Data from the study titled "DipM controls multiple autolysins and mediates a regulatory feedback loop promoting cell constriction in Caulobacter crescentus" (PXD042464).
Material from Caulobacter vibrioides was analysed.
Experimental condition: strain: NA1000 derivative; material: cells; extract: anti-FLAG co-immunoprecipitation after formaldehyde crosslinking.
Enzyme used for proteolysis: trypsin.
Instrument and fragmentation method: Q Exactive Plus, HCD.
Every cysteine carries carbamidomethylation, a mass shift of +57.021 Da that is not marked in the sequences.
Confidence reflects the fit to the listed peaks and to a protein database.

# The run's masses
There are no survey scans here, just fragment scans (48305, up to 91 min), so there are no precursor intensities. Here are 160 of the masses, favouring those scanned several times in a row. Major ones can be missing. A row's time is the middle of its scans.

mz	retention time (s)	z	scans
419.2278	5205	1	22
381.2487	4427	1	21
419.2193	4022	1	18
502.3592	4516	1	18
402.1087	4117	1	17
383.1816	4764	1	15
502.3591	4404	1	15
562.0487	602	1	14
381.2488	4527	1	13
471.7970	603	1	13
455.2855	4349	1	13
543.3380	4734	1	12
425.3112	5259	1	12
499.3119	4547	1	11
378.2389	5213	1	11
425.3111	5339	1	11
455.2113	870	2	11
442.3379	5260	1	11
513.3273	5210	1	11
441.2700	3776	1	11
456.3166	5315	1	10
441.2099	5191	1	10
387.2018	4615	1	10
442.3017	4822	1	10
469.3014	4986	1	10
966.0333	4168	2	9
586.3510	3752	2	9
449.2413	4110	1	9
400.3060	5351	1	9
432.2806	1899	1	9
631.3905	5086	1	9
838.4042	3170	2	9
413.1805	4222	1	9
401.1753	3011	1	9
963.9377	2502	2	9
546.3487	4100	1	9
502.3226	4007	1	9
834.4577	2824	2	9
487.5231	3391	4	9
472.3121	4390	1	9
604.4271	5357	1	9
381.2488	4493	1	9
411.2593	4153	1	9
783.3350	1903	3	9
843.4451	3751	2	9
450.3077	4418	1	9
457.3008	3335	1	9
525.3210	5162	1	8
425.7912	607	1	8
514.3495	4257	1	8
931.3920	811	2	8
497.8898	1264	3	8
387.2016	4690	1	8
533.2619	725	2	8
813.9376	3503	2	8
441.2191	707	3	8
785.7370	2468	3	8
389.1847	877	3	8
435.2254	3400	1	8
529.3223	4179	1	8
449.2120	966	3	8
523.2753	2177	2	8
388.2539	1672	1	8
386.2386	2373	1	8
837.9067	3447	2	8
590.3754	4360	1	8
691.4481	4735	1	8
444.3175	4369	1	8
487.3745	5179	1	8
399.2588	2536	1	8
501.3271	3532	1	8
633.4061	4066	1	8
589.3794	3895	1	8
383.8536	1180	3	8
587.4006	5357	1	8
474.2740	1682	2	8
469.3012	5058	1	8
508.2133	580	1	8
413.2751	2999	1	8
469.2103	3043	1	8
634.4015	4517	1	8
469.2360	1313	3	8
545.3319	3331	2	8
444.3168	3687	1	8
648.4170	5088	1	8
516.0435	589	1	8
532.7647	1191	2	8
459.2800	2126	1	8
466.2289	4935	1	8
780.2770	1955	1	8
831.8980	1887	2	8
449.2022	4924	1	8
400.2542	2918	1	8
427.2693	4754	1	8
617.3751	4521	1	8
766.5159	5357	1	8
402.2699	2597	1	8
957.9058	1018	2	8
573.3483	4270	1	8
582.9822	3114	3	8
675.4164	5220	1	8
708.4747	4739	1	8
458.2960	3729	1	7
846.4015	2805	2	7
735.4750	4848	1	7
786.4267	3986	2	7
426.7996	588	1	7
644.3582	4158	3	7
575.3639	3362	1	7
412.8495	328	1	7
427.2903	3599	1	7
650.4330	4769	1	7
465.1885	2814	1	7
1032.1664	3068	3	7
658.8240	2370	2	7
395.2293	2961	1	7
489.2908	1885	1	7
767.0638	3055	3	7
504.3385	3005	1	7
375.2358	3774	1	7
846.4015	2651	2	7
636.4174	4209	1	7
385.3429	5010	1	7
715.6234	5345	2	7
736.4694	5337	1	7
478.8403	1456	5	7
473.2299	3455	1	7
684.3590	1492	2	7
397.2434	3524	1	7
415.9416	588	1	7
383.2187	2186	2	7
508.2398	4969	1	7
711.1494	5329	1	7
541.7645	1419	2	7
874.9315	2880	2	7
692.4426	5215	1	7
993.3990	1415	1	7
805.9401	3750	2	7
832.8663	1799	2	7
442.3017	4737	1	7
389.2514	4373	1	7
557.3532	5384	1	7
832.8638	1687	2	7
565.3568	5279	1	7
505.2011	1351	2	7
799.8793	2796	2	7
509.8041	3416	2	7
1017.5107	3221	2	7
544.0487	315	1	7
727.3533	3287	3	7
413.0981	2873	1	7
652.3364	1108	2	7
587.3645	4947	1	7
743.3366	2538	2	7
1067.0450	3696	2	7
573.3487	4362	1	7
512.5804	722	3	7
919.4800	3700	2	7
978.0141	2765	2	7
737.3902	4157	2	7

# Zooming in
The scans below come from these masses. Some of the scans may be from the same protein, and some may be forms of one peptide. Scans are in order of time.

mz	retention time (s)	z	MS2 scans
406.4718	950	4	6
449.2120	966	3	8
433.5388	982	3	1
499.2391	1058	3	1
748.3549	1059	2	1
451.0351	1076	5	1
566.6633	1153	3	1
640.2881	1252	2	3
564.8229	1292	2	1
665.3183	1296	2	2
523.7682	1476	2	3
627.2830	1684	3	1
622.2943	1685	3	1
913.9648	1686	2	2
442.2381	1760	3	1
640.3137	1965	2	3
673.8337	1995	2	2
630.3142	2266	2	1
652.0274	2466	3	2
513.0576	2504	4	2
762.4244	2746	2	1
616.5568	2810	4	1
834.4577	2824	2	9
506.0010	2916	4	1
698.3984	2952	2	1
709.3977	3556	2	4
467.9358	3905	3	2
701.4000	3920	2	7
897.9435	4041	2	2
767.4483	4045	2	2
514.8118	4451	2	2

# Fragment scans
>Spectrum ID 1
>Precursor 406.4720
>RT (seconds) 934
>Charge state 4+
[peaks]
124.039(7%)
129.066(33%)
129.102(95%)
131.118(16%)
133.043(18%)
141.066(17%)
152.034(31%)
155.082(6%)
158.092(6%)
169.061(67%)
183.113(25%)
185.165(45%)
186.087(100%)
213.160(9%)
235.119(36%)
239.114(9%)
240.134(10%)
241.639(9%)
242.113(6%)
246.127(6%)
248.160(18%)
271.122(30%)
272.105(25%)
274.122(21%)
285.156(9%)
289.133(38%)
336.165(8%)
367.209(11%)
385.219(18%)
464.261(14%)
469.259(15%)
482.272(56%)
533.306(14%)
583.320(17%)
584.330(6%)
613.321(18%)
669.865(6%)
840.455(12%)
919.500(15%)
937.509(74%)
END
Leading candidate: GQVLCKPGSITPHTK 99%
Protein: Elongation factor Tu (tufA, Q99QM0)
Identified fragments:
- y1-H2O, 129.102
- Imm-C(cam), 133.043
- int PG, 155.082
- a2, 158.092
- b2-NH3, 169.061
- int VL-CO, 185.165
- b2, 186.087
- int VL, 213.160
- int PH, 235.119
- int HT, 239.114
- y4++, 241.639
- int PGS, 242.113
- int LC-CO, 246.127
- y2, 248.160
- int LC, 274.122
- b3, 285.156
- int CK, 289.133
- int TPH, 336.165
- y3-H2O, 367.209
- y3, 385.219
- y4-H2O, 464.261
- y9++, 469.259
- y4, 482.272
- y10++, 533.306
- y5, 583.320
- y11++, 613.321
- y12++, 669.865
- y9-H2O, 919.500
- y9, 937.509

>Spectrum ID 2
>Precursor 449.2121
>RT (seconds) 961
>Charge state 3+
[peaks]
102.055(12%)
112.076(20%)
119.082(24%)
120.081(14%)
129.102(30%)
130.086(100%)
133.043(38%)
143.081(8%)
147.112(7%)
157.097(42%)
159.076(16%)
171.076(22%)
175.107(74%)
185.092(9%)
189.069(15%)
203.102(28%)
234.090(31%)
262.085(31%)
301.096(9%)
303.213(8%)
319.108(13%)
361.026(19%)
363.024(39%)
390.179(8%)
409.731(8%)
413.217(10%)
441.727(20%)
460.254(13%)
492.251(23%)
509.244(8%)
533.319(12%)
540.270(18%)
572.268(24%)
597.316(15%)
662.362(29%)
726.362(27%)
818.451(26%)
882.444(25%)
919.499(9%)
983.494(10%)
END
Leading candidate: TTCTGVEM(+15.99)FRK 99%
Protein: Elongation factor Tu (tufA, Q99QM0)
Identified fragments:
- Imm-E, 102.055
- Imm-F, 120.081
- y1-H2O, 129.102
- y1-NH3, 130.086
- Imm-C(cam), 133.043
- y1, 147.112
- int GV, 157.097
- int TG, 159.076
- a2, 175.107
- b2-H2O, 185.092
- b2, 203.102
- int TC-CO, 234.090
- int TC, 262.085
- int CTG-H2O, 301.096
- y2, 303.213
- int CTG, 319.108
- y7-CH4SO++, 409.731
- y6++, 413.217
- y7++, 441.727
- y8-CH4SO++, 460.254
- y8++, 492.251
- y4-CH4SO, 533.319
- y9-CH4SO++, 540.270
- y9++, 572.268
- y4, 597.316
- y5-CH4SO, 662.362
- y5, 726.362
- y7-CH4SO, 818.451
- y7, 882.444
- y8-CH4SO, 919.499
- y8, 983.494

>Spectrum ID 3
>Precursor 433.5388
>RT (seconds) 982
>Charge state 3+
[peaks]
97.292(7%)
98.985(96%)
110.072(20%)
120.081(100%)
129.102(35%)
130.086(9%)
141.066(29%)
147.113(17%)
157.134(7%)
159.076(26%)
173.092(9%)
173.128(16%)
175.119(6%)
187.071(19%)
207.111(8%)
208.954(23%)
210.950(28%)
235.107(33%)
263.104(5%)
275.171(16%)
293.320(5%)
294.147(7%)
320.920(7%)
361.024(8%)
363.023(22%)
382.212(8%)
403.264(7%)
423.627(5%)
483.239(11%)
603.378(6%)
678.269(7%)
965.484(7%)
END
Leading candidate: ADFSDCSLKGAK 99%
Protein: Pentapeptide repeat protein (CCNA_02342, A0A0H3CBU5)
Identified fragments:
- Imm-F, 120.081
- y1-H2O, 129.102
- y1-NH3, 130.086
- y1, 147.113
- a2, 159.076
- b2, 187.071
- y3, 275.171
- y7++, 382.212
- y4, 403.264
- y9++, 483.239
- y6, 603.378
- y9, 965.484

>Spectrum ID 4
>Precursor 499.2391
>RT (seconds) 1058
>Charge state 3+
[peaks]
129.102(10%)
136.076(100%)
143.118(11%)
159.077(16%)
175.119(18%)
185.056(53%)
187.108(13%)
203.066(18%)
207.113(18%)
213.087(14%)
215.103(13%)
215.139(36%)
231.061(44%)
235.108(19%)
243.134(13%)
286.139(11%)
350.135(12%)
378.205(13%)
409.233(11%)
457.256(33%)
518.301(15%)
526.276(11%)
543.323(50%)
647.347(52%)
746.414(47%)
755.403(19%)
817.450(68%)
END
Leading candidate: DDVDAYAVESQKR 99%
Protein: 3-ketoacyl-CoA thiolase (CCNA_00075, A0A0H3C565)
Identified fragments:
- Imm-Y, 136.076
- y1, 175.119
- int DV-CO, 187.108
- a2, 203.066
- int AY-CO, 207.113
- int DV, 215.103
- b2, 231.061
- int AY, 235.108
- int VDA, 286.139
- int DAY, 350.135
- y7++, 409.233
- y4, 518.301
- y9++, 526.276
- y5, 647.347
- y6, 746.414
- y7, 817.450

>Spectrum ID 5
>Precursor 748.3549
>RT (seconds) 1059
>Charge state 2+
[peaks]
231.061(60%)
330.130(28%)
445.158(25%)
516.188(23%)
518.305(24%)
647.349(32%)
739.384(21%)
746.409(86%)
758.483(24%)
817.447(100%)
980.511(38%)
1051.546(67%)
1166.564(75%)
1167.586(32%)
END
Same neutral mass as scan 4, at another charge and at about the same time. Shared peaks include that scan's b2, y4, y5, y6 and y7.
Leading candidate: DDVDAYAVESQKR 99%
Protein: 3-ketoacyl-CoA thiolase (CCNA_00075, A0A0H3C565)
Identified fragments:
- b2, 231.061
- b3, 330.130
- b4, 445.158
- b5, 516.188
- y4, 518.305
- y5, 647.349
- y6, 746.409
- y7, 817.447
- y8, 980.511
- y9, 1051.546
- y10, 1166.564

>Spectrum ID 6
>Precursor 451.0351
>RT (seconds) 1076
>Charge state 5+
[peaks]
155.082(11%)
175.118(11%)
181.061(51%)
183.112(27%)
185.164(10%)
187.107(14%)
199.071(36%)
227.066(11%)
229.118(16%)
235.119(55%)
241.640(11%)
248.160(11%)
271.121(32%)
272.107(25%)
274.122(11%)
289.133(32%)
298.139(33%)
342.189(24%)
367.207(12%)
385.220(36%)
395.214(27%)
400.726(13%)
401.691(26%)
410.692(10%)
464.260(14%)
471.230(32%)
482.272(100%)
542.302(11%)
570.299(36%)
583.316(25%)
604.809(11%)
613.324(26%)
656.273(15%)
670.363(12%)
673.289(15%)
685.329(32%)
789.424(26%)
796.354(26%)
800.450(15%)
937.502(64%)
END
Relative to scan 1, the neutral mass is about 628.28 Da heavier. Shared peaks include scan 1's y2, y3, y4, y4++, y5, y9 and y11++.
Leading candidate: EDVERGQVLCKPGSITPHTK 90%
Protein: Elongation factor Tu (tufA, Q99QM0)
Identified fragments:
- b2-H2O, 227.066
- y4++, 241.640
- y2, 248.160
- int RGQ, 342.189
- y3-H2O, 367.207
- y3, 385.220
- y4-H2O, 464.260
- b12+++, 471.230
- y4, 482.272
- y5, 583.316
- y11-NH3++, 604.809
- y11++, 613.324
- b7-H2O, 796.354
- y9, 937.502

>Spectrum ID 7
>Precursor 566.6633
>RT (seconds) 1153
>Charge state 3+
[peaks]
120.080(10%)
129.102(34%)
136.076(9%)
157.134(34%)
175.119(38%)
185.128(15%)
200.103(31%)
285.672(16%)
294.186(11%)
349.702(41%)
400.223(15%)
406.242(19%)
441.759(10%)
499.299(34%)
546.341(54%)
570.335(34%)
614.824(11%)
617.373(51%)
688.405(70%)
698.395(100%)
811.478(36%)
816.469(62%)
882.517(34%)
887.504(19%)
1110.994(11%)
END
Leading candidate: RLTQAQLAQAAGVSKR 99%
Protein: HTH cro/C1-type domain-containing protein (CCNA_02859, A0A0H3CAW1)
Identified fragments:
- int LA-CO, 157.134
- y1, 175.119
- int LA, 185.128
- int QA, 200.103
- b5++, 285.672
- b6++, 349.702
- y8-NH3++, 400.223
- b7++, 406.242
- b8++, 441.759
- b4, 499.299
- y5, 546.341
- b5, 570.335
- y6, 617.373
- y7, 688.405
- b6, 698.395
- b7, 811.478
- y8, 816.469
- b8, 882.517
- y9, 887.504

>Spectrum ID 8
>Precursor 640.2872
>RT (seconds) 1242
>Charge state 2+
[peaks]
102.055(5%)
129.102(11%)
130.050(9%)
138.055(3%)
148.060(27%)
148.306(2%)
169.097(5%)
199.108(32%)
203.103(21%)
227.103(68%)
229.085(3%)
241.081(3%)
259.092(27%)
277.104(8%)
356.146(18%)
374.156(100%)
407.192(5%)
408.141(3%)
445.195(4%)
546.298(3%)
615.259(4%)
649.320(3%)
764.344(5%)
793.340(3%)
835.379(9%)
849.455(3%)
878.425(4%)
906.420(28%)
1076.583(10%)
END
Leading candidate: KYDEIDAAPEE 99%
Protein: Elongation factor Tu (tufA, Q99QM0)
Identified fragments:
- Imm-E, 102.055
- y1-H2O, 130.050
- y1, 148.060
- int AP, 169.097
- int PE-CO, 199.108
- int PE, 227.103
- y2-H2O, 259.092
- y2, 277.104
- y3-H2O, 356.146
- y3, 374.156
- b3, 407.192
- int YDE, 408.141
- y4, 445.195
- b5, 649.320
- b6, 764.344
- b7, 835.379
- a8, 878.425
- b8, 906.420

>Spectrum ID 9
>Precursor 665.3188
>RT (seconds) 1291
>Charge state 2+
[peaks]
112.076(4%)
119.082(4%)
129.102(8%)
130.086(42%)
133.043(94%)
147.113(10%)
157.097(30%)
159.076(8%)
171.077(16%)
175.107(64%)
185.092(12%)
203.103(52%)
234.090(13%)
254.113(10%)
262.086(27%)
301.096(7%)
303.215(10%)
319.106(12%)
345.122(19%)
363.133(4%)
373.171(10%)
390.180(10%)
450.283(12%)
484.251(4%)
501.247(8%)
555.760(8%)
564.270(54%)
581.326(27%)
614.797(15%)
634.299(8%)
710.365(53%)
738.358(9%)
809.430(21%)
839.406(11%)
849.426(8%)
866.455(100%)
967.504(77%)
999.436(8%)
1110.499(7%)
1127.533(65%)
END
Compared with scan 2, this peptide measures about 15.99 Da lighter. Recurring here: that scan's b2, y1 and y2. Moved by the same mass, divided by the ion's charge: scan 2's y4 to 581.326, y5 to 710.365, y7 to 866.455, y8 to 967.504, y8++ to 484.251.
Leading candidate: TTCTGVEMFRK 99%
Protein: Elongation factor Tu (tufA, Q99QM0)
Identified fragments:
- y1-H2O, 129.102
- y1-NH3, 130.086
- Imm-C(cam), 133.043
- y1, 147.113
- int GV, 157.097
- int TG, 159.076
- a2, 175.107
- b2-H2O, 185.092
- b2, 203.103
- int TC-CO, 234.090
- int TC, 262.086
- int CTG-H2O, 301.096
- y2, 303.215
- int CTG, 319.106
- b3-H2O, 345.122
- b3, 363.133
- y3, 450.283
- y8++, 484.251
- y9-NH3++, 555.760
- y9++, 564.270
- y4, 581.326
- y10++, 614.797
- y5, 710.365
- y6, 809.430
- y7-NH3, 849.426
- y7, 866.455
- y8, 967.504
- y9-NH3, 1110.499
- y9, 1127.533

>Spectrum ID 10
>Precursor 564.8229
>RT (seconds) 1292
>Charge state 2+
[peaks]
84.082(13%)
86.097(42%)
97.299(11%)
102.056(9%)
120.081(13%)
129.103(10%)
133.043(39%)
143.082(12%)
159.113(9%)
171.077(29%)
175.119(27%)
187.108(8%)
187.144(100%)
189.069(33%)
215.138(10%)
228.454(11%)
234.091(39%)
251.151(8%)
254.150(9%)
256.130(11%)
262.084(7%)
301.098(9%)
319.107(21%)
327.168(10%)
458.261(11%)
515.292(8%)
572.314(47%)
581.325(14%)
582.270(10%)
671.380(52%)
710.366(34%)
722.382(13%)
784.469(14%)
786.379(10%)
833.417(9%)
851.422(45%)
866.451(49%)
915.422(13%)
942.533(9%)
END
Leading candidate: VSSAIVGTAAPR 99%
Protein: Aminobenzoyl-glutamate utilization protein B (CCNA_01625, A0A0H3C7W5)
Identified fragments:
- Imm-L/I, 86.097
- a2, 159.113
- y1, 175.119
- b2, 187.108
- b3-H2O, 256.130
- b4-H2O, 327.168
- b5, 458.261
- y5, 515.292
- y6, 572.314
- y7, 671.380
- y8, 784.469
- y10, 942.533

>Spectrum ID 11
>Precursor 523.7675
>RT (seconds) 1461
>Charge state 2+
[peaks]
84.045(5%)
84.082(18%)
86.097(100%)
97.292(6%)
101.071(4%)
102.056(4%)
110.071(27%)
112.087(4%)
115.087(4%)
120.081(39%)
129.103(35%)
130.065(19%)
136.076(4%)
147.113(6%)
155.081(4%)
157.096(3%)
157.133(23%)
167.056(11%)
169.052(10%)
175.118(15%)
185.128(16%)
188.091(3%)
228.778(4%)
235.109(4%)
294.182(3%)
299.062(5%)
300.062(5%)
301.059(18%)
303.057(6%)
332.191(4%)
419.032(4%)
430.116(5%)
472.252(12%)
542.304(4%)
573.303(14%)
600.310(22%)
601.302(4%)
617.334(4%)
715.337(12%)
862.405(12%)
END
Leading candidate: IAFDGAPAER 99%
Protein: Acyl-CoA dehydrogenase, short-chain specific (CCNA_02564, A0A0H3CA38)
Identified fragments:
- Imm-E-H2O, 84.045
- Imm-L/I, 86.097
- Imm-E, 102.056
- Imm-R-NH3, 112.087
- Imm-F, 120.081
- a2, 157.133
- y1, 175.118
- b2, 185.128
- y4, 472.252
- y6, 600.310
- y7, 715.337
- y8, 862.405

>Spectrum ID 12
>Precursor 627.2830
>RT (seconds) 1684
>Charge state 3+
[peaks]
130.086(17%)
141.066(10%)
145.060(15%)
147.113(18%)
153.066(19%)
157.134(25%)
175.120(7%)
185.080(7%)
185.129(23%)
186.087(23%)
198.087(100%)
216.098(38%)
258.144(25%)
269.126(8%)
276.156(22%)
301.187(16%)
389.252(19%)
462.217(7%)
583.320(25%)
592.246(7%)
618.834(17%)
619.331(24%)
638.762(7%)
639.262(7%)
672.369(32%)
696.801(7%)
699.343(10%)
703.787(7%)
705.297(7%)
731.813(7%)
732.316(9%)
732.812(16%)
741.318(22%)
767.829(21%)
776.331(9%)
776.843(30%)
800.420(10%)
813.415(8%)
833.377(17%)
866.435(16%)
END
Leading candidate: GSALAAVEGRDPQIGEEK with an iron(III) ion in place of three protons (+52.911 Da); the site is not settled 40%
Protein: Elongation factor Tu (tufA, Q99QM0), if the peptide is right
Identified fragments:
- y1-NH3, 130.086
- b2, 145.060
- y1, 147.113
- int AL-CO, 157.134
- int AL, 185.129
- b3-H2O, 198.087
- b3, 216.098
- y2-H2O, 258.144
- y2, 276.156
- y4, 462.217
- y12++, 705.297
- y13-H2O++, 731.813
- y13-H2O++ 13C, 732.316
- y14-NH3++, 767.829
- y14++, 776.331
- y7, 800.420

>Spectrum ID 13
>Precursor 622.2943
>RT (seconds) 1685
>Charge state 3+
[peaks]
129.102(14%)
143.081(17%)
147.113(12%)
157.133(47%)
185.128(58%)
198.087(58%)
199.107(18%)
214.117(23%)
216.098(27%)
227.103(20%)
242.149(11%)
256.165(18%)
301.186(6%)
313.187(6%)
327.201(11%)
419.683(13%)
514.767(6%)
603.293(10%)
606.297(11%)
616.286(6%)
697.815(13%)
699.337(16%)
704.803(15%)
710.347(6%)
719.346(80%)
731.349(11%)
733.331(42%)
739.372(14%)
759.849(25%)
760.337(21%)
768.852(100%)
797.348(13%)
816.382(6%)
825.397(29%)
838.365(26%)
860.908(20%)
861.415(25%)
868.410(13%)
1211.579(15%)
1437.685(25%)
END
Leading candidate: GSALAAVEGRDPQIGEEK + a calcium ion in place of two protons (+37.947 Da) (site open) 40%
Protein: Elongation factor Tu (tufA, Q99QM0), if the peptide is right
Identified fragments:
- y1-H2O, 129.102
- int AA, 143.081
- y1, 147.113
- int AL-CO, 157.133
- int AL, 185.128
- b3-H2O, 198.087
- b3, 216.098
- int QI, 242.149
- int ALA, 256.165
- int ALAA, 327.201
- y7++, 419.683
- prec-H2O+++, 616.286
- y12++, 697.815
- y13++, 733.331
- y14-H2O++, 759.849
- y14-NH3++, 760.337
- y14++, 768.852
- y15-H2O++, 816.382
- y15++, 825.397
- y7, 838.365
- y16++, 860.908
- y16++ 13C, 861.415

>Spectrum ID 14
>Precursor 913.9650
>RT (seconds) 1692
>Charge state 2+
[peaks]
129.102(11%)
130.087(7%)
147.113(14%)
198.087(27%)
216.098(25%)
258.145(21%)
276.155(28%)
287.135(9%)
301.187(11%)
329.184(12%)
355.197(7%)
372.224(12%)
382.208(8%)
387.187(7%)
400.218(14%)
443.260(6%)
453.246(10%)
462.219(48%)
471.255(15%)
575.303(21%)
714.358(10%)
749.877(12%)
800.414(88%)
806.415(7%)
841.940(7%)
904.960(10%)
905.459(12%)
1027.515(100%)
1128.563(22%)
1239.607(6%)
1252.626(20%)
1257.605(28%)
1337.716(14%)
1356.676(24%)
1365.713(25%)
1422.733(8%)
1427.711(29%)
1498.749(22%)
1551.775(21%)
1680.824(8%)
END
Leading candidate: GSALAAVEGRDPQIGEEK 99%
Protein: Elongation factor Tu (tufA, Q99QM0)
Identified fragments:
- y1-H2O, 129.102
- y1-NH3, 130.087
- y1, 147.113
- b3-H2O, 198.087
- b3, 216.098
- y2-H2O, 258.145
- y2, 276.155
- a4, 301.187
- b4, 329.184
- a5, 372.224
- b5-H2O, 382.208
- y3-H2O, 387.187
- b5, 400.218
- a6, 443.260
- b6-H2O, 453.246
- y4, 462.219
- b6, 471.255
- y5, 575.303
- y13++, 714.358
- y14++, 749.877
- y7, 800.414
- y15++, 806.415
- y16++, 841.940
- prec-H2O++, 904.960
- prec-NH3++, 905.459
- b11, 1027.515
- y10, 1128.563
- y11-H2O, 1239.607
- b13, 1252.626
- y11, 1257.605
- a14, 1337.716
- y12, 1356.676
- b14, 1365.713
- b15, 1422.733
- y13, 1427.711
- y14, 1498.749
- b16, 1551.775
- b17, 1680.824

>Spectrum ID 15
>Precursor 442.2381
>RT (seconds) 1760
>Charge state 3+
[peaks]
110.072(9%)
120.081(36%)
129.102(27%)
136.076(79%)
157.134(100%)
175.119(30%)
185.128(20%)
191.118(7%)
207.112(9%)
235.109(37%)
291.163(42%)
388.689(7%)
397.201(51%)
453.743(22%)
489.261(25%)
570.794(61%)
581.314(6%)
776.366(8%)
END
Leading candidate: AIYALPDSYRR 99%
Protein: Zinc metallohydrolase, glyoxalase II family (CCNA_00399, A0A0H3C3I8)
Identified fragments:
- Imm-Y, 136.076
- a2, 157.134
- y1, 175.119
- b2, 185.128
- int YA-CO, 207.112
- int YA, 235.109
- y4++, 291.163
- y6-NH3++, 388.689
- y6++, 397.201
- y7++, 453.743
- y8++, 489.261
- y9++, 570.794
- y4, 581.314
- y6-NH3, 776.366

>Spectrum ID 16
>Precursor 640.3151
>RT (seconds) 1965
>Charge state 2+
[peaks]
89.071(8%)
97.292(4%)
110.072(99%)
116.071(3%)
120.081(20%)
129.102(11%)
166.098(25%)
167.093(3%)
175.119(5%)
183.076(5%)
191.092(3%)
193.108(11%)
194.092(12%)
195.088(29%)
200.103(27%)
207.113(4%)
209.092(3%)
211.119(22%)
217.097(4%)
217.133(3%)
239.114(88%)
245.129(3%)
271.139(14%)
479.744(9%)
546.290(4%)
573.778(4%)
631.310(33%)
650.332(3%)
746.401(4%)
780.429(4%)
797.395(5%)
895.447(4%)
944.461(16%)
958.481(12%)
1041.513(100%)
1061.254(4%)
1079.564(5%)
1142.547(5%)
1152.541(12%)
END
Leading candidate: HTPFFTNYRP 99%
Protein: Elongation factor Tu (tufA, Q99QM0)
Identified fragments:
- Imm-H, 110.072
- y1, 116.071
- Imm-F, 120.081
- a2, 211.119
- int PF-CO, 217.133
- b2, 239.114
- int PF, 245.129
- b9-H2O++, 573.778
- prec-H2O++, 631.310
- y5, 650.332
- y6, 797.395
- y7, 944.461
- y8, 1041.513

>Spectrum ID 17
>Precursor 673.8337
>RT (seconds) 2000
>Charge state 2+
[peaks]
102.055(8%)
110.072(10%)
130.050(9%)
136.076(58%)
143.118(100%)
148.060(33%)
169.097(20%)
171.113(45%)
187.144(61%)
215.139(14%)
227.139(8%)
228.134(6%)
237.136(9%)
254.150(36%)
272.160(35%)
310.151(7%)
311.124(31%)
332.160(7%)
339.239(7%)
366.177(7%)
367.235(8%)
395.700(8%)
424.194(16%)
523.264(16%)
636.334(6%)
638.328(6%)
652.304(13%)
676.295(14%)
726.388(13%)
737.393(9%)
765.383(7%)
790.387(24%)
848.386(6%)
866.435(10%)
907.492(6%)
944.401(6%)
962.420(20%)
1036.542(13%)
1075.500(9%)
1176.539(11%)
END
Leading candidate: GITINTAHVEYE 99%
Protein: Elongation factor Tu (tufA, Q99QM0)
Identified fragments:
- Imm-E, 102.055
- Imm-H, 110.072
- y1-H2O, 130.050
- Imm-Y, 136.076
- a2, 143.118
- y1, 148.060
- b2, 171.113
- int IT-CO, 187.144
- int IT, 215.139
- int IN, 228.134
- int HV, 237.136
- b3-H2O, 254.150
- b3, 272.160
- int TAH, 310.151
- y2, 311.124
- int HVE, 366.177
- b4-H2O, 367.235
- int NTAH, 424.194
- y5, 676.295
- y7, 848.386
- b9, 907.492
- y8, 962.420
- b10, 1036.542
- y9, 1075.500

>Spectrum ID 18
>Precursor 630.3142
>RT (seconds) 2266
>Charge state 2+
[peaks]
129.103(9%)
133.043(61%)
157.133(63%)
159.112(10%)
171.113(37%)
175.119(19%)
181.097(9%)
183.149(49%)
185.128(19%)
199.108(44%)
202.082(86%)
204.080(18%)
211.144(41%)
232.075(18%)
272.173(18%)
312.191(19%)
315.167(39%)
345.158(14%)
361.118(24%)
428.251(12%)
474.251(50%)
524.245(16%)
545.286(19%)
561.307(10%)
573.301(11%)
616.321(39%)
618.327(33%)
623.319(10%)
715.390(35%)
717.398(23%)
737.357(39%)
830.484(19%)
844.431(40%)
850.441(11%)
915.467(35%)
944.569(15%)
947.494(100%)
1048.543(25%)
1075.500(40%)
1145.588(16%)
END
Leading candidate: AICAEVASWPR 99%
Protein: PSK-family transcription factor (CCNA_00676, A0A0H3C609)
Identified fragments:
- Imm-C(cam), 133.043
- a2, 157.133
- y1, 175.119
- b2, 185.128
- y2, 272.173
- b3, 345.158
- int CAE, 361.118
- y4, 545.286
- y5, 616.321
- y6, 715.390
- y7, 844.431
- y8, 915.467
- y9, 1075.500

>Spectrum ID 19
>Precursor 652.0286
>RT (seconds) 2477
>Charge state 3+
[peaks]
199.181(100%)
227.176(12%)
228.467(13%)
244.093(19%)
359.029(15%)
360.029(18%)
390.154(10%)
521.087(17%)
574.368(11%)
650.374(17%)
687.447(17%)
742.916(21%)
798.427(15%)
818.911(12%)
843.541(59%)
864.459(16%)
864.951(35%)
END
Leading candidate: LLDQGQAGDNVGVLLRGTK 90%
Protein: Elongation factor Tu (tufA, Q99QM0)
Identified fragments:
- a2, 199.181
- b2, 227.176
- int DQ, 244.093
- y5, 574.368
- y13++, 650.374
- y6, 687.447
- y15++, 742.916
- y16-NH3++, 798.427
- y8, 843.541
- y17++, 864.459

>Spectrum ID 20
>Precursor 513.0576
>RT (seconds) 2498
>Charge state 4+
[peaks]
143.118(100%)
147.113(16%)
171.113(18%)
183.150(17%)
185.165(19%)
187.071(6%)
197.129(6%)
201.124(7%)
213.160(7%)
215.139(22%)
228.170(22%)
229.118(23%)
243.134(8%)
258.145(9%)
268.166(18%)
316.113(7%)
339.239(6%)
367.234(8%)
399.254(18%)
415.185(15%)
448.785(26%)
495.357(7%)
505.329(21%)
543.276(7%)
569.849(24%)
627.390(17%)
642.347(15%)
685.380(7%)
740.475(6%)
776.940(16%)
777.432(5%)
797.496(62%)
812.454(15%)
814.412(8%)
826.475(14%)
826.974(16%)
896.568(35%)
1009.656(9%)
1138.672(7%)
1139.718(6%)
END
Leading candidate: GIVKVGEEVEIVGIRPVQK 99%
Protein: Elongation factor Tu (tufA, Q99QM0)
Identified fragments:
- a2, 143.118
- y1, 147.113
- b2, 171.113
- int IV-CO, 185.165
- int GE, 187.071
- int PV, 197.129
- int EV-CO, 201.124
- int IV, 213.160
- int EI-CO, 215.139
- int VK, 228.170
- int EV, 229.118
- int EI, 243.134
- y2-NH3, 258.145
- int GEE, 316.113
- y7++, 399.254
- int VGEE, 415.185
- y8++, 448.785
- y9++, 505.329
- y10++, 569.849
- y5, 627.390
- y6, 740.475
- y14++, 776.940
- y7, 797.496
- b8, 812.454
- y15++, 826.475
- y15++ 13C, 826.974
- y8, 896.568
- y9, 1009.656
- y10, 1138.672

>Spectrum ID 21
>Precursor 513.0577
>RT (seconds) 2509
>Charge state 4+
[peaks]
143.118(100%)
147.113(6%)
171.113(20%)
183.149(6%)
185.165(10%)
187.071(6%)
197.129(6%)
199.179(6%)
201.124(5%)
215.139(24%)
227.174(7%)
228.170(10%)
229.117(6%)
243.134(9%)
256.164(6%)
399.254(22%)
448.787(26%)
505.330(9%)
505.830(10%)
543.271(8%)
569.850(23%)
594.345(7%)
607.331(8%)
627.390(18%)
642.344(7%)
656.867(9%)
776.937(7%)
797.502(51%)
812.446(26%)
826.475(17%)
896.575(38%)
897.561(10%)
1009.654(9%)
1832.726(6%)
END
Same precursor as scan 20 and at about the same time. Shared peaks include scan 20's y7++, y8, y8++, y9, y9++, y10++, y14++ and y15++.
Leading candidate: GIVKVGEEVEIVGIRPVQK 99%
Protein: Elongation factor Tu (tufA, Q99QM0)
Identified fragments:
- a2, 143.118
- y1, 147.113
- b2, 171.113
- int GE, 187.071
- int PV, 197.129
- int EV-CO, 201.124
- int EI-CO, 215.139
- int VK, 228.170
- int EV, 229.117
- int EI, 243.134
- y7++, 399.254
- y8++, 448.787
- y9++, 505.330
- y9++ 13C, 505.830
- y10++, 569.850
- y5, 627.390
- y14++, 776.937
- y7, 797.502
- b8, 812.446
- y15++, 826.475
- y8, 896.575
- y9, 1009.654

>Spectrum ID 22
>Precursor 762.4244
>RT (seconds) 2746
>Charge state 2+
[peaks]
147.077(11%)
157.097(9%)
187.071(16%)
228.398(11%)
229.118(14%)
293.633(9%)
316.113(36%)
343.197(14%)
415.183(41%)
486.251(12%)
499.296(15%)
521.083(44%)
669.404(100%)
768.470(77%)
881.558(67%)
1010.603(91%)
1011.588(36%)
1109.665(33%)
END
Leading candidate: VGEEVEIVGIRPVQ 99%
Protein: Elongation factor Tu (tufA, Q99QM0)
Identified fragments:
- y1, 147.077
- b2, 157.097
- int GE, 187.071
- y2-NH3, 229.118
- int GEE, 316.113
- y3, 343.197
- b4, 415.183
- y4, 499.296
- y6, 669.404
- y7, 768.470
- y8, 881.558
- y9, 1010.603
- y10, 1109.665

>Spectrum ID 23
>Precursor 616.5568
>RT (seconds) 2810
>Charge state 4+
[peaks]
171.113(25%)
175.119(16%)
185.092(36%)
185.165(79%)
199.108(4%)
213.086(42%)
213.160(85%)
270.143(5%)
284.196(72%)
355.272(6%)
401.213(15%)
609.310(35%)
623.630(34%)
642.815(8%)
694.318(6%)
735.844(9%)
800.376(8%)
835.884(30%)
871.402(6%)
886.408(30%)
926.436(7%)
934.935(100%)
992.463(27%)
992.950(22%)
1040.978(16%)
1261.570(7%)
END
Leading candidate: LVAVPDPTAEADRAWFDAHPER 99%
Protein: Uncharacterized protein (CCNA_01135, A0A0H3C776)
Identified fragments:
- int VA, 171.113
- y1, 175.119
- int PD-CO, 185.092
- a2, 185.165
- int PT, 199.108
- int PD, 213.086
- b2, 213.160
- int PTA, 270.143
- b3, 284.196
- y3, 401.213
- y5, 609.310
- y16+++, 623.630
- y10++, 642.815
- y18+++, 694.318
- y12++, 735.844
- y13++, 800.376
- y14++, 835.884
- y7, 871.402
- y15++, 886.408
- y16-NH3++, 926.436
- y16++, 934.935
- y17++, 992.463
- y18++, 1040.978

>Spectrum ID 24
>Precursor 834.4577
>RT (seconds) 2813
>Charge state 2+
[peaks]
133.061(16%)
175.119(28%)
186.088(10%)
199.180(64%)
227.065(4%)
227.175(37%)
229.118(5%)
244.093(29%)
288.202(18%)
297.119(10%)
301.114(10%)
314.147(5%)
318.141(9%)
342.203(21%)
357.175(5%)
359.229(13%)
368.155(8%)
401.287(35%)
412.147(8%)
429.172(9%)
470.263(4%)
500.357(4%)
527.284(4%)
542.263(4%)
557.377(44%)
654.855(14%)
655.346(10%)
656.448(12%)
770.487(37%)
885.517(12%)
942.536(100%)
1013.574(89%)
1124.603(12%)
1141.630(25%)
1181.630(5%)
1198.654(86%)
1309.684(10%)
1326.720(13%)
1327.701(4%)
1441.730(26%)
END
Against scan 19, this peptide measures about 286.16 Da lighter. The peaks in common include scan 19's b2. Shifted by that mass: that scan's y5 to 288.202 (y2 here), y6 to 401.287 (y3 here), y8 to 557.377 (y5 here).
Leading candidate: LLDQGQAGDNVGVLLR 99%
Protein: Elongation factor Tu (tufA, Q99QM0)
Identified fragments:
- y1, 175.119
- int QG, 186.088
- a2, 199.180
- b2, 227.175
- int LD, 229.118
- int DQ, 244.093
- y2, 288.202
- int DQG, 301.114
- int QGQ, 314.147
- b3, 342.203
- int LDQ, 357.175
- y3, 401.287
- int DQGQ, 429.172
- b4, 470.263
- y4, 500.357
- b5, 527.284
- y5, 557.377
- y13-H2O++, 654.855
- b6, 655.346
- y6, 656.448
- y7, 770.487
- y8, 885.517
- y9, 942.536
- y10, 1013.574
- y11-NH3, 1124.603
- y11, 1141.630
- y12-NH3, 1181.630
- y12, 1198.654
- y13-NH3, 1309.684
- y13, 1326.720
- y14, 1441.730

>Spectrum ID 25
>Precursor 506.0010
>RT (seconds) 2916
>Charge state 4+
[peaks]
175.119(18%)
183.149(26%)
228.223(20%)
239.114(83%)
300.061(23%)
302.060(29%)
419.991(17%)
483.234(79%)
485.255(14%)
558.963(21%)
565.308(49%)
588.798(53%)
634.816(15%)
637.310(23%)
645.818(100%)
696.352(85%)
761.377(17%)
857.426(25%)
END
Leading candidate: HTPFFTNYRPQFYFR 99%
Protein: Elongation factor Tu (tufA, Q99QM0)
Identified fragments:
- y1, 175.119
- b2, 239.114
- b4, 483.234
- y3, 485.255
- y8++, 588.798
- y9-NH3++, 637.310
- y9++, 645.818
- y10++, 696.352
- y11-NH3++, 761.377
- y6, 857.426

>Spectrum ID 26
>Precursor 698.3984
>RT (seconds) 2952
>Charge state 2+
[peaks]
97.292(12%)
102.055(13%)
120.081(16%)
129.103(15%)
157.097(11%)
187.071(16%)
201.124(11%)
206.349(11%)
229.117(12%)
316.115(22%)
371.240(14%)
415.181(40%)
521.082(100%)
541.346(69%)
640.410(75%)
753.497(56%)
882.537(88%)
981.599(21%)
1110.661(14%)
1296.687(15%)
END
Against scan 22, the neutral mass is about 128.05 Da lighter. Shared peaks include that scan's b2 and b4. Shifted by that mass: that scan's y4 to 371.240 (y3 here), y6 to 541.346 (y5 here), y7 to 640.410 (y6 here), y8 to 753.497 (y7 here), y9 to 882.537 (y8 here).
Leading candidate: VGEEVEIVGIRPV 99%
Protein: Elongation factor Tu (tufA, Q99QM0)
Identified fragments:
- Imm-E, 102.055
- a2, 129.103
- b2, 157.097
- int GE, 187.071
- int EV-CO, 201.124
- int EV, 229.117
- int GEE, 316.115
- y3, 371.240
- b4, 415.181
- y5, 541.346
- y6, 640.410
- y7, 753.497
- y8, 882.537
- y9, 981.599
- y10, 1110.661

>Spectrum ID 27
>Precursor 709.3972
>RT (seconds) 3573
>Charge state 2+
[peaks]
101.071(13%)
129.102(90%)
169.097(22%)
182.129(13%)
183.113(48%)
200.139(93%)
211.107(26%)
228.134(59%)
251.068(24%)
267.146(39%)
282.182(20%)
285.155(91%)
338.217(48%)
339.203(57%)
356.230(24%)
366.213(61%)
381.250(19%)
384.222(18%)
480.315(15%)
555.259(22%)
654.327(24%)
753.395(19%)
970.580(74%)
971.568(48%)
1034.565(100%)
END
Leading candidate: QVGVPALVVFM(+15.99)NK 99%
Protein: Elongation factor Tu (tufA, Q99QM0)
Identified fragments:
- a1, 101.071
- y1-H2O, 129.102
- int PA, 169.097
- a2, 200.139
- b2-NH3, 211.107
- b2, 228.134
- b3-H2O, 267.146
- int PAL, 282.182
- b3, 285.155
- a4, 356.230
- b4-H2O, 366.213
- int VPAL, 381.250
- b4, 384.222
- int PALVV, 480.315
- y4, 555.259
- y5, 654.327
- y6, 753.395
- y9, 1034.565

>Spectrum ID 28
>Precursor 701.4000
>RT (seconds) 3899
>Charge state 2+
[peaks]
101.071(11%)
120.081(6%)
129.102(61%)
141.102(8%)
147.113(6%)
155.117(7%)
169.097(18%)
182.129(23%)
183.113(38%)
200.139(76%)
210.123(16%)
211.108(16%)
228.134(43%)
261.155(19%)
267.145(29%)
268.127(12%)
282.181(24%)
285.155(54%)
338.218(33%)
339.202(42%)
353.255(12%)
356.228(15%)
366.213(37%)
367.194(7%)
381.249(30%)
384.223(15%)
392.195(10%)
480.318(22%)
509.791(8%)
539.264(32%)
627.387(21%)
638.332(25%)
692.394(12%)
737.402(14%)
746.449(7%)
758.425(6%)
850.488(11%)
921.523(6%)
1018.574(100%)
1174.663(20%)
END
Compared with scan 27, this peptide measures about 15.99 Da lighter. Shared peaks include scan 27's b2, b3 and b4. Moved by the same mass: that scan's y4 to 539.264, y5 to 638.332, y6 to 737.402, y9 to 1018.574.
Leading candidate: QVGVPALVVFMNK 99%
Protein: Elongation factor Tu (tufA, Q99QM0)
Identified fragments:
- a1, 101.071
- Imm-F, 120.081
- y1-H2O, 129.102
- int PA-CO, 141.102
- y1, 147.113
- int PA, 169.097
- a2, 200.139
- b2-H2O, 210.123
- b2-NH3, 211.108
- b2, 228.134
- y2, 261.155
- b3-H2O, 267.145
- b3-NH3, 268.127
- int PAL, 282.181
- b3, 285.155
- a4, 356.228
- b4-H2O, 366.213
- b4-NH3, 367.194
- int VPAL, 381.249
- b4, 384.223
- y3, 392.195
- int PALVV, 480.318
- y9++, 509.791
- y4, 539.264
- int PALVVF, 627.387
- y5, 638.332
- prec-H2O++, 692.394
- y6, 737.402
- b8-H2O, 746.449
- y7, 850.488
- y8, 921.523
- y9, 1018.574
- y11, 1174.663

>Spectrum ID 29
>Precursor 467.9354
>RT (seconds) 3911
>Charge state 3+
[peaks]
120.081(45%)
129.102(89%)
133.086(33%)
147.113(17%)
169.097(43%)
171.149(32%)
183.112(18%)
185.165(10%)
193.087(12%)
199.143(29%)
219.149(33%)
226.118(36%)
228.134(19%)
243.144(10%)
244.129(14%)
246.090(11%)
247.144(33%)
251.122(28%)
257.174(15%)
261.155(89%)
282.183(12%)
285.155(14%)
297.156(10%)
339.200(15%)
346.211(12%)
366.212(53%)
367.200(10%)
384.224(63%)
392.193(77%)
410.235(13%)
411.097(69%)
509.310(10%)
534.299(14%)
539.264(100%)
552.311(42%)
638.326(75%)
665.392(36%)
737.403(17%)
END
The same neutral mass as scan 28, in a different charge state and at about the same time. The peaks in common include scan 28's b3, b4, y1, y2, y3, y4, y5 and y6.
Leading candidate: QVGVPALVVFMNK 99%
Protein: Elongation factor Tu (tufA, Q99QM0)
Identified fragments:
- Imm-F, 120.081
- y1-H2O, 129.102
- y1, 147.113
- int PA, 169.097
- int VV-CO, 171.149
- int VV, 199.143
- int VF-CO, 219.149
- b2, 228.134
- y2-H2O, 243.144
- y2-NH3, 244.129
- int MN, 246.090
- int VF, 247.144
- y2, 261.155
- int PAL, 282.183
- b3, 285.155
- int VVF, 346.211
- b4-H2O, 366.212
- b4-NH3, 367.200
- b4, 384.224
- y3, 392.193
- b6-H2O, 534.299
- y4, 539.264
- b6, 552.311
- y5, 638.326
- b7, 665.392
- y6, 737.403

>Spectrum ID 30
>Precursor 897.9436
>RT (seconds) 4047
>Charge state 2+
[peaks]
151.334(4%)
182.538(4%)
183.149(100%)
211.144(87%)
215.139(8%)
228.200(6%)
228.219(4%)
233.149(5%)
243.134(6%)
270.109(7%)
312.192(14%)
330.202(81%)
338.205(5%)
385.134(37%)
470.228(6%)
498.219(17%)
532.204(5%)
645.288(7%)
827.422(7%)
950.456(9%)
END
Leading candidate: ELLSSYQFPGDDIPIT 90%
Protein: Elongation factor Tu (tufA, Q99QM0)
Identified fragments:
- a2, 215.139
- y2, 233.149
- b2, 243.134
- int PGD, 270.109
- y3-H2O, 312.192
- y3, 330.202
- b3-H2O, 338.205
- int PGDD, 385.134
- int PGDDI, 498.219
- y8, 827.422
- b8-H2O, 950.456

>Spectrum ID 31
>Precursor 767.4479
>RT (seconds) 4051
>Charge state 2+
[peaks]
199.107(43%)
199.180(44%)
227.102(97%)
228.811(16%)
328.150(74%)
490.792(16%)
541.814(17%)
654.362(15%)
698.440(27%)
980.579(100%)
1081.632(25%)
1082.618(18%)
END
Leading candidate: LLPETPANPLDLLK 90%
Protein: HTH cro/C1-type domain-containing protein (CCNA_02859, A0A0H3CAW1)
Identified fragments:
- int TP, 199.107
- a2, 199.180
- int PE, 227.102
- int PET, 328.150
- y9++, 490.792
- y12++, 654.362
- y6, 698.440
- y9, 980.579
- y10, 1081.632

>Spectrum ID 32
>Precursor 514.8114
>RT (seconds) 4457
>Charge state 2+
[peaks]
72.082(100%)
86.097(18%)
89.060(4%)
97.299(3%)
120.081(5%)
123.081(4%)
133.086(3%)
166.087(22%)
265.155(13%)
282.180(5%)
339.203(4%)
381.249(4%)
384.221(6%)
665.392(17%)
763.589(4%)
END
Relative to scan 29, this peptide measures about 373.18 Da lighter. The peaks in common include that scan's b4 and b7. Moved by the same mass: that scan's y4 to 166.087 (y1 here), y5 to 265.155 (y2 here).
Leading candidate: QVGVPALVVF 75%
Protein: Elongation factor Tu (tufA, Q99QM0), if the peptide is right
Identified fragments:
- Imm-V, 72.082
- Imm-L/I, 86.097
- Imm-F, 120.081
- y1, 166.087
- y2, 265.155
- int PAL, 282.180
- int VPAL, 381.249
- b4, 384.221
- b7, 665.392

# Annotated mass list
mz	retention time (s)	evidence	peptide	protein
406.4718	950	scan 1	GQVLCKPGSITPHTK	tufA
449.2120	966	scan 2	TTCTGVEM(+15.99)FRK	tufA
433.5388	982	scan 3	ADFSDCSLKGAK	Pentapeptide repeat protein (A0A0H3CBU5)
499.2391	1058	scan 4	DDVDAYAVESQKR	3-ketoacyl-CoA thiolase (A0A0H3C565)
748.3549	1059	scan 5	DDVDAYAVESQKR	3-ketoacyl-CoA thiolase (A0A0H3C565)
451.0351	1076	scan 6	EDVERGQVLCKPGSITPHTK	tufA
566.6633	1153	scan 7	RLTQAQLAQAAGVSKR	HTH cro/C1-type domain-containing protein (A0A0H3CAW1)
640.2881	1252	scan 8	KYDEIDAAPEE	tufA
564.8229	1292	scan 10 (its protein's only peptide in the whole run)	VSSAIVGTAAPR	Aminobenzoyl-glutamate utilization protein B (A0A0H3C7W5) (rests on one peptide)
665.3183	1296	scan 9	TTCTGVEMFRK	tufA
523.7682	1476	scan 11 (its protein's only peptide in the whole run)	IAFDGAPAER	Acyl-CoA dehydrogenase, short-chain specific (A0A0H3CA38) (rests on one peptide)
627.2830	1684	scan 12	GSALAAVEGRDPQIGEEK and an iron(III) ion in place of three protons (+52.911 Da), position not fixed by the fragments (only a guess)	tufA, if the peptide is right
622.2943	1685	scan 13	GSALAAVEGRDPQIGEEK, carrying a calcium ion in place of two protons (+37.947 Da) at an undetermined site (only a guess)	tufA, if the peptide is right
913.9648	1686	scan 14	GSALAAVEGRDPQIGEEK	tufA
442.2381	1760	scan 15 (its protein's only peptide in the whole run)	AIYALPDSYRR	Zinc metallohydrolase, glyoxalase II family (A0A0H3C3I8) (rests on one peptide)
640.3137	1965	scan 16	HTPFFTNYRP	tufA
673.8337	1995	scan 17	GITINTAHVEYE	tufA
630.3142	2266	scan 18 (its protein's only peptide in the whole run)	AICAEVASWPR	PSK-family transcription factor (A0A0H3C609) (rests on one peptide)
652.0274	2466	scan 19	LLDQGQAGDNVGVLLRGTK	tufA
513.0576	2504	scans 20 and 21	GIVKVGEEVEIVGIRPVQK	tufA
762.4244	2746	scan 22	VGEEVEIVGIRPVQ	tufA
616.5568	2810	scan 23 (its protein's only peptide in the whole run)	LVAVPDPTAEADRAWFDAHPER	Uncharacterized protein (A0A0H3C776) (rests on one peptide)
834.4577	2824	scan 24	LLDQGQAGDNVGVLLR	tufA
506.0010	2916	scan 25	HTPFFTNYRPQFYFR	tufA
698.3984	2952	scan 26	VGEEVEIVGIRPV	tufA
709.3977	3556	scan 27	QVGVPALVVFM(+15.99)NK	tufA
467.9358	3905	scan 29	QVGVPALVVFMNK	tufA
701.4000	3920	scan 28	QVGVPALVVFMNK	tufA
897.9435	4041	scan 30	ELLSSYQFPGDDIPIT	tufA
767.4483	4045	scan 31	LLPETPANPLDLLK	HTH cro/C1-type domain-containing protein (A0A0H3CAW1)
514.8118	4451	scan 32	QVGVPALVVF (uncertain)	tufA, if the peptide is right

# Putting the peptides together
- Scans 1, 2, 6, 8, 9, 14, 16, 17, 19, 20, 21, 22, 24, 25, 26, 27, 28, 29 and 30: 15 peptides of Elongation factor Tu (tufA, Q99QM0). These scans cover residues 46-56, 60-71, 125-137, 156-171, 173-190, 237-285, 287-306 and 322-336 of its 396 residues. Scans 12, 13 and 32 may belong here too.
- Scans 7 and 31: 2 peptides of HTH cro/C1-type domain-containing protein (CCNA_02859, A0A0H3CAW1). These scans cover residues 28-43 and 75-88 of its 119 residues.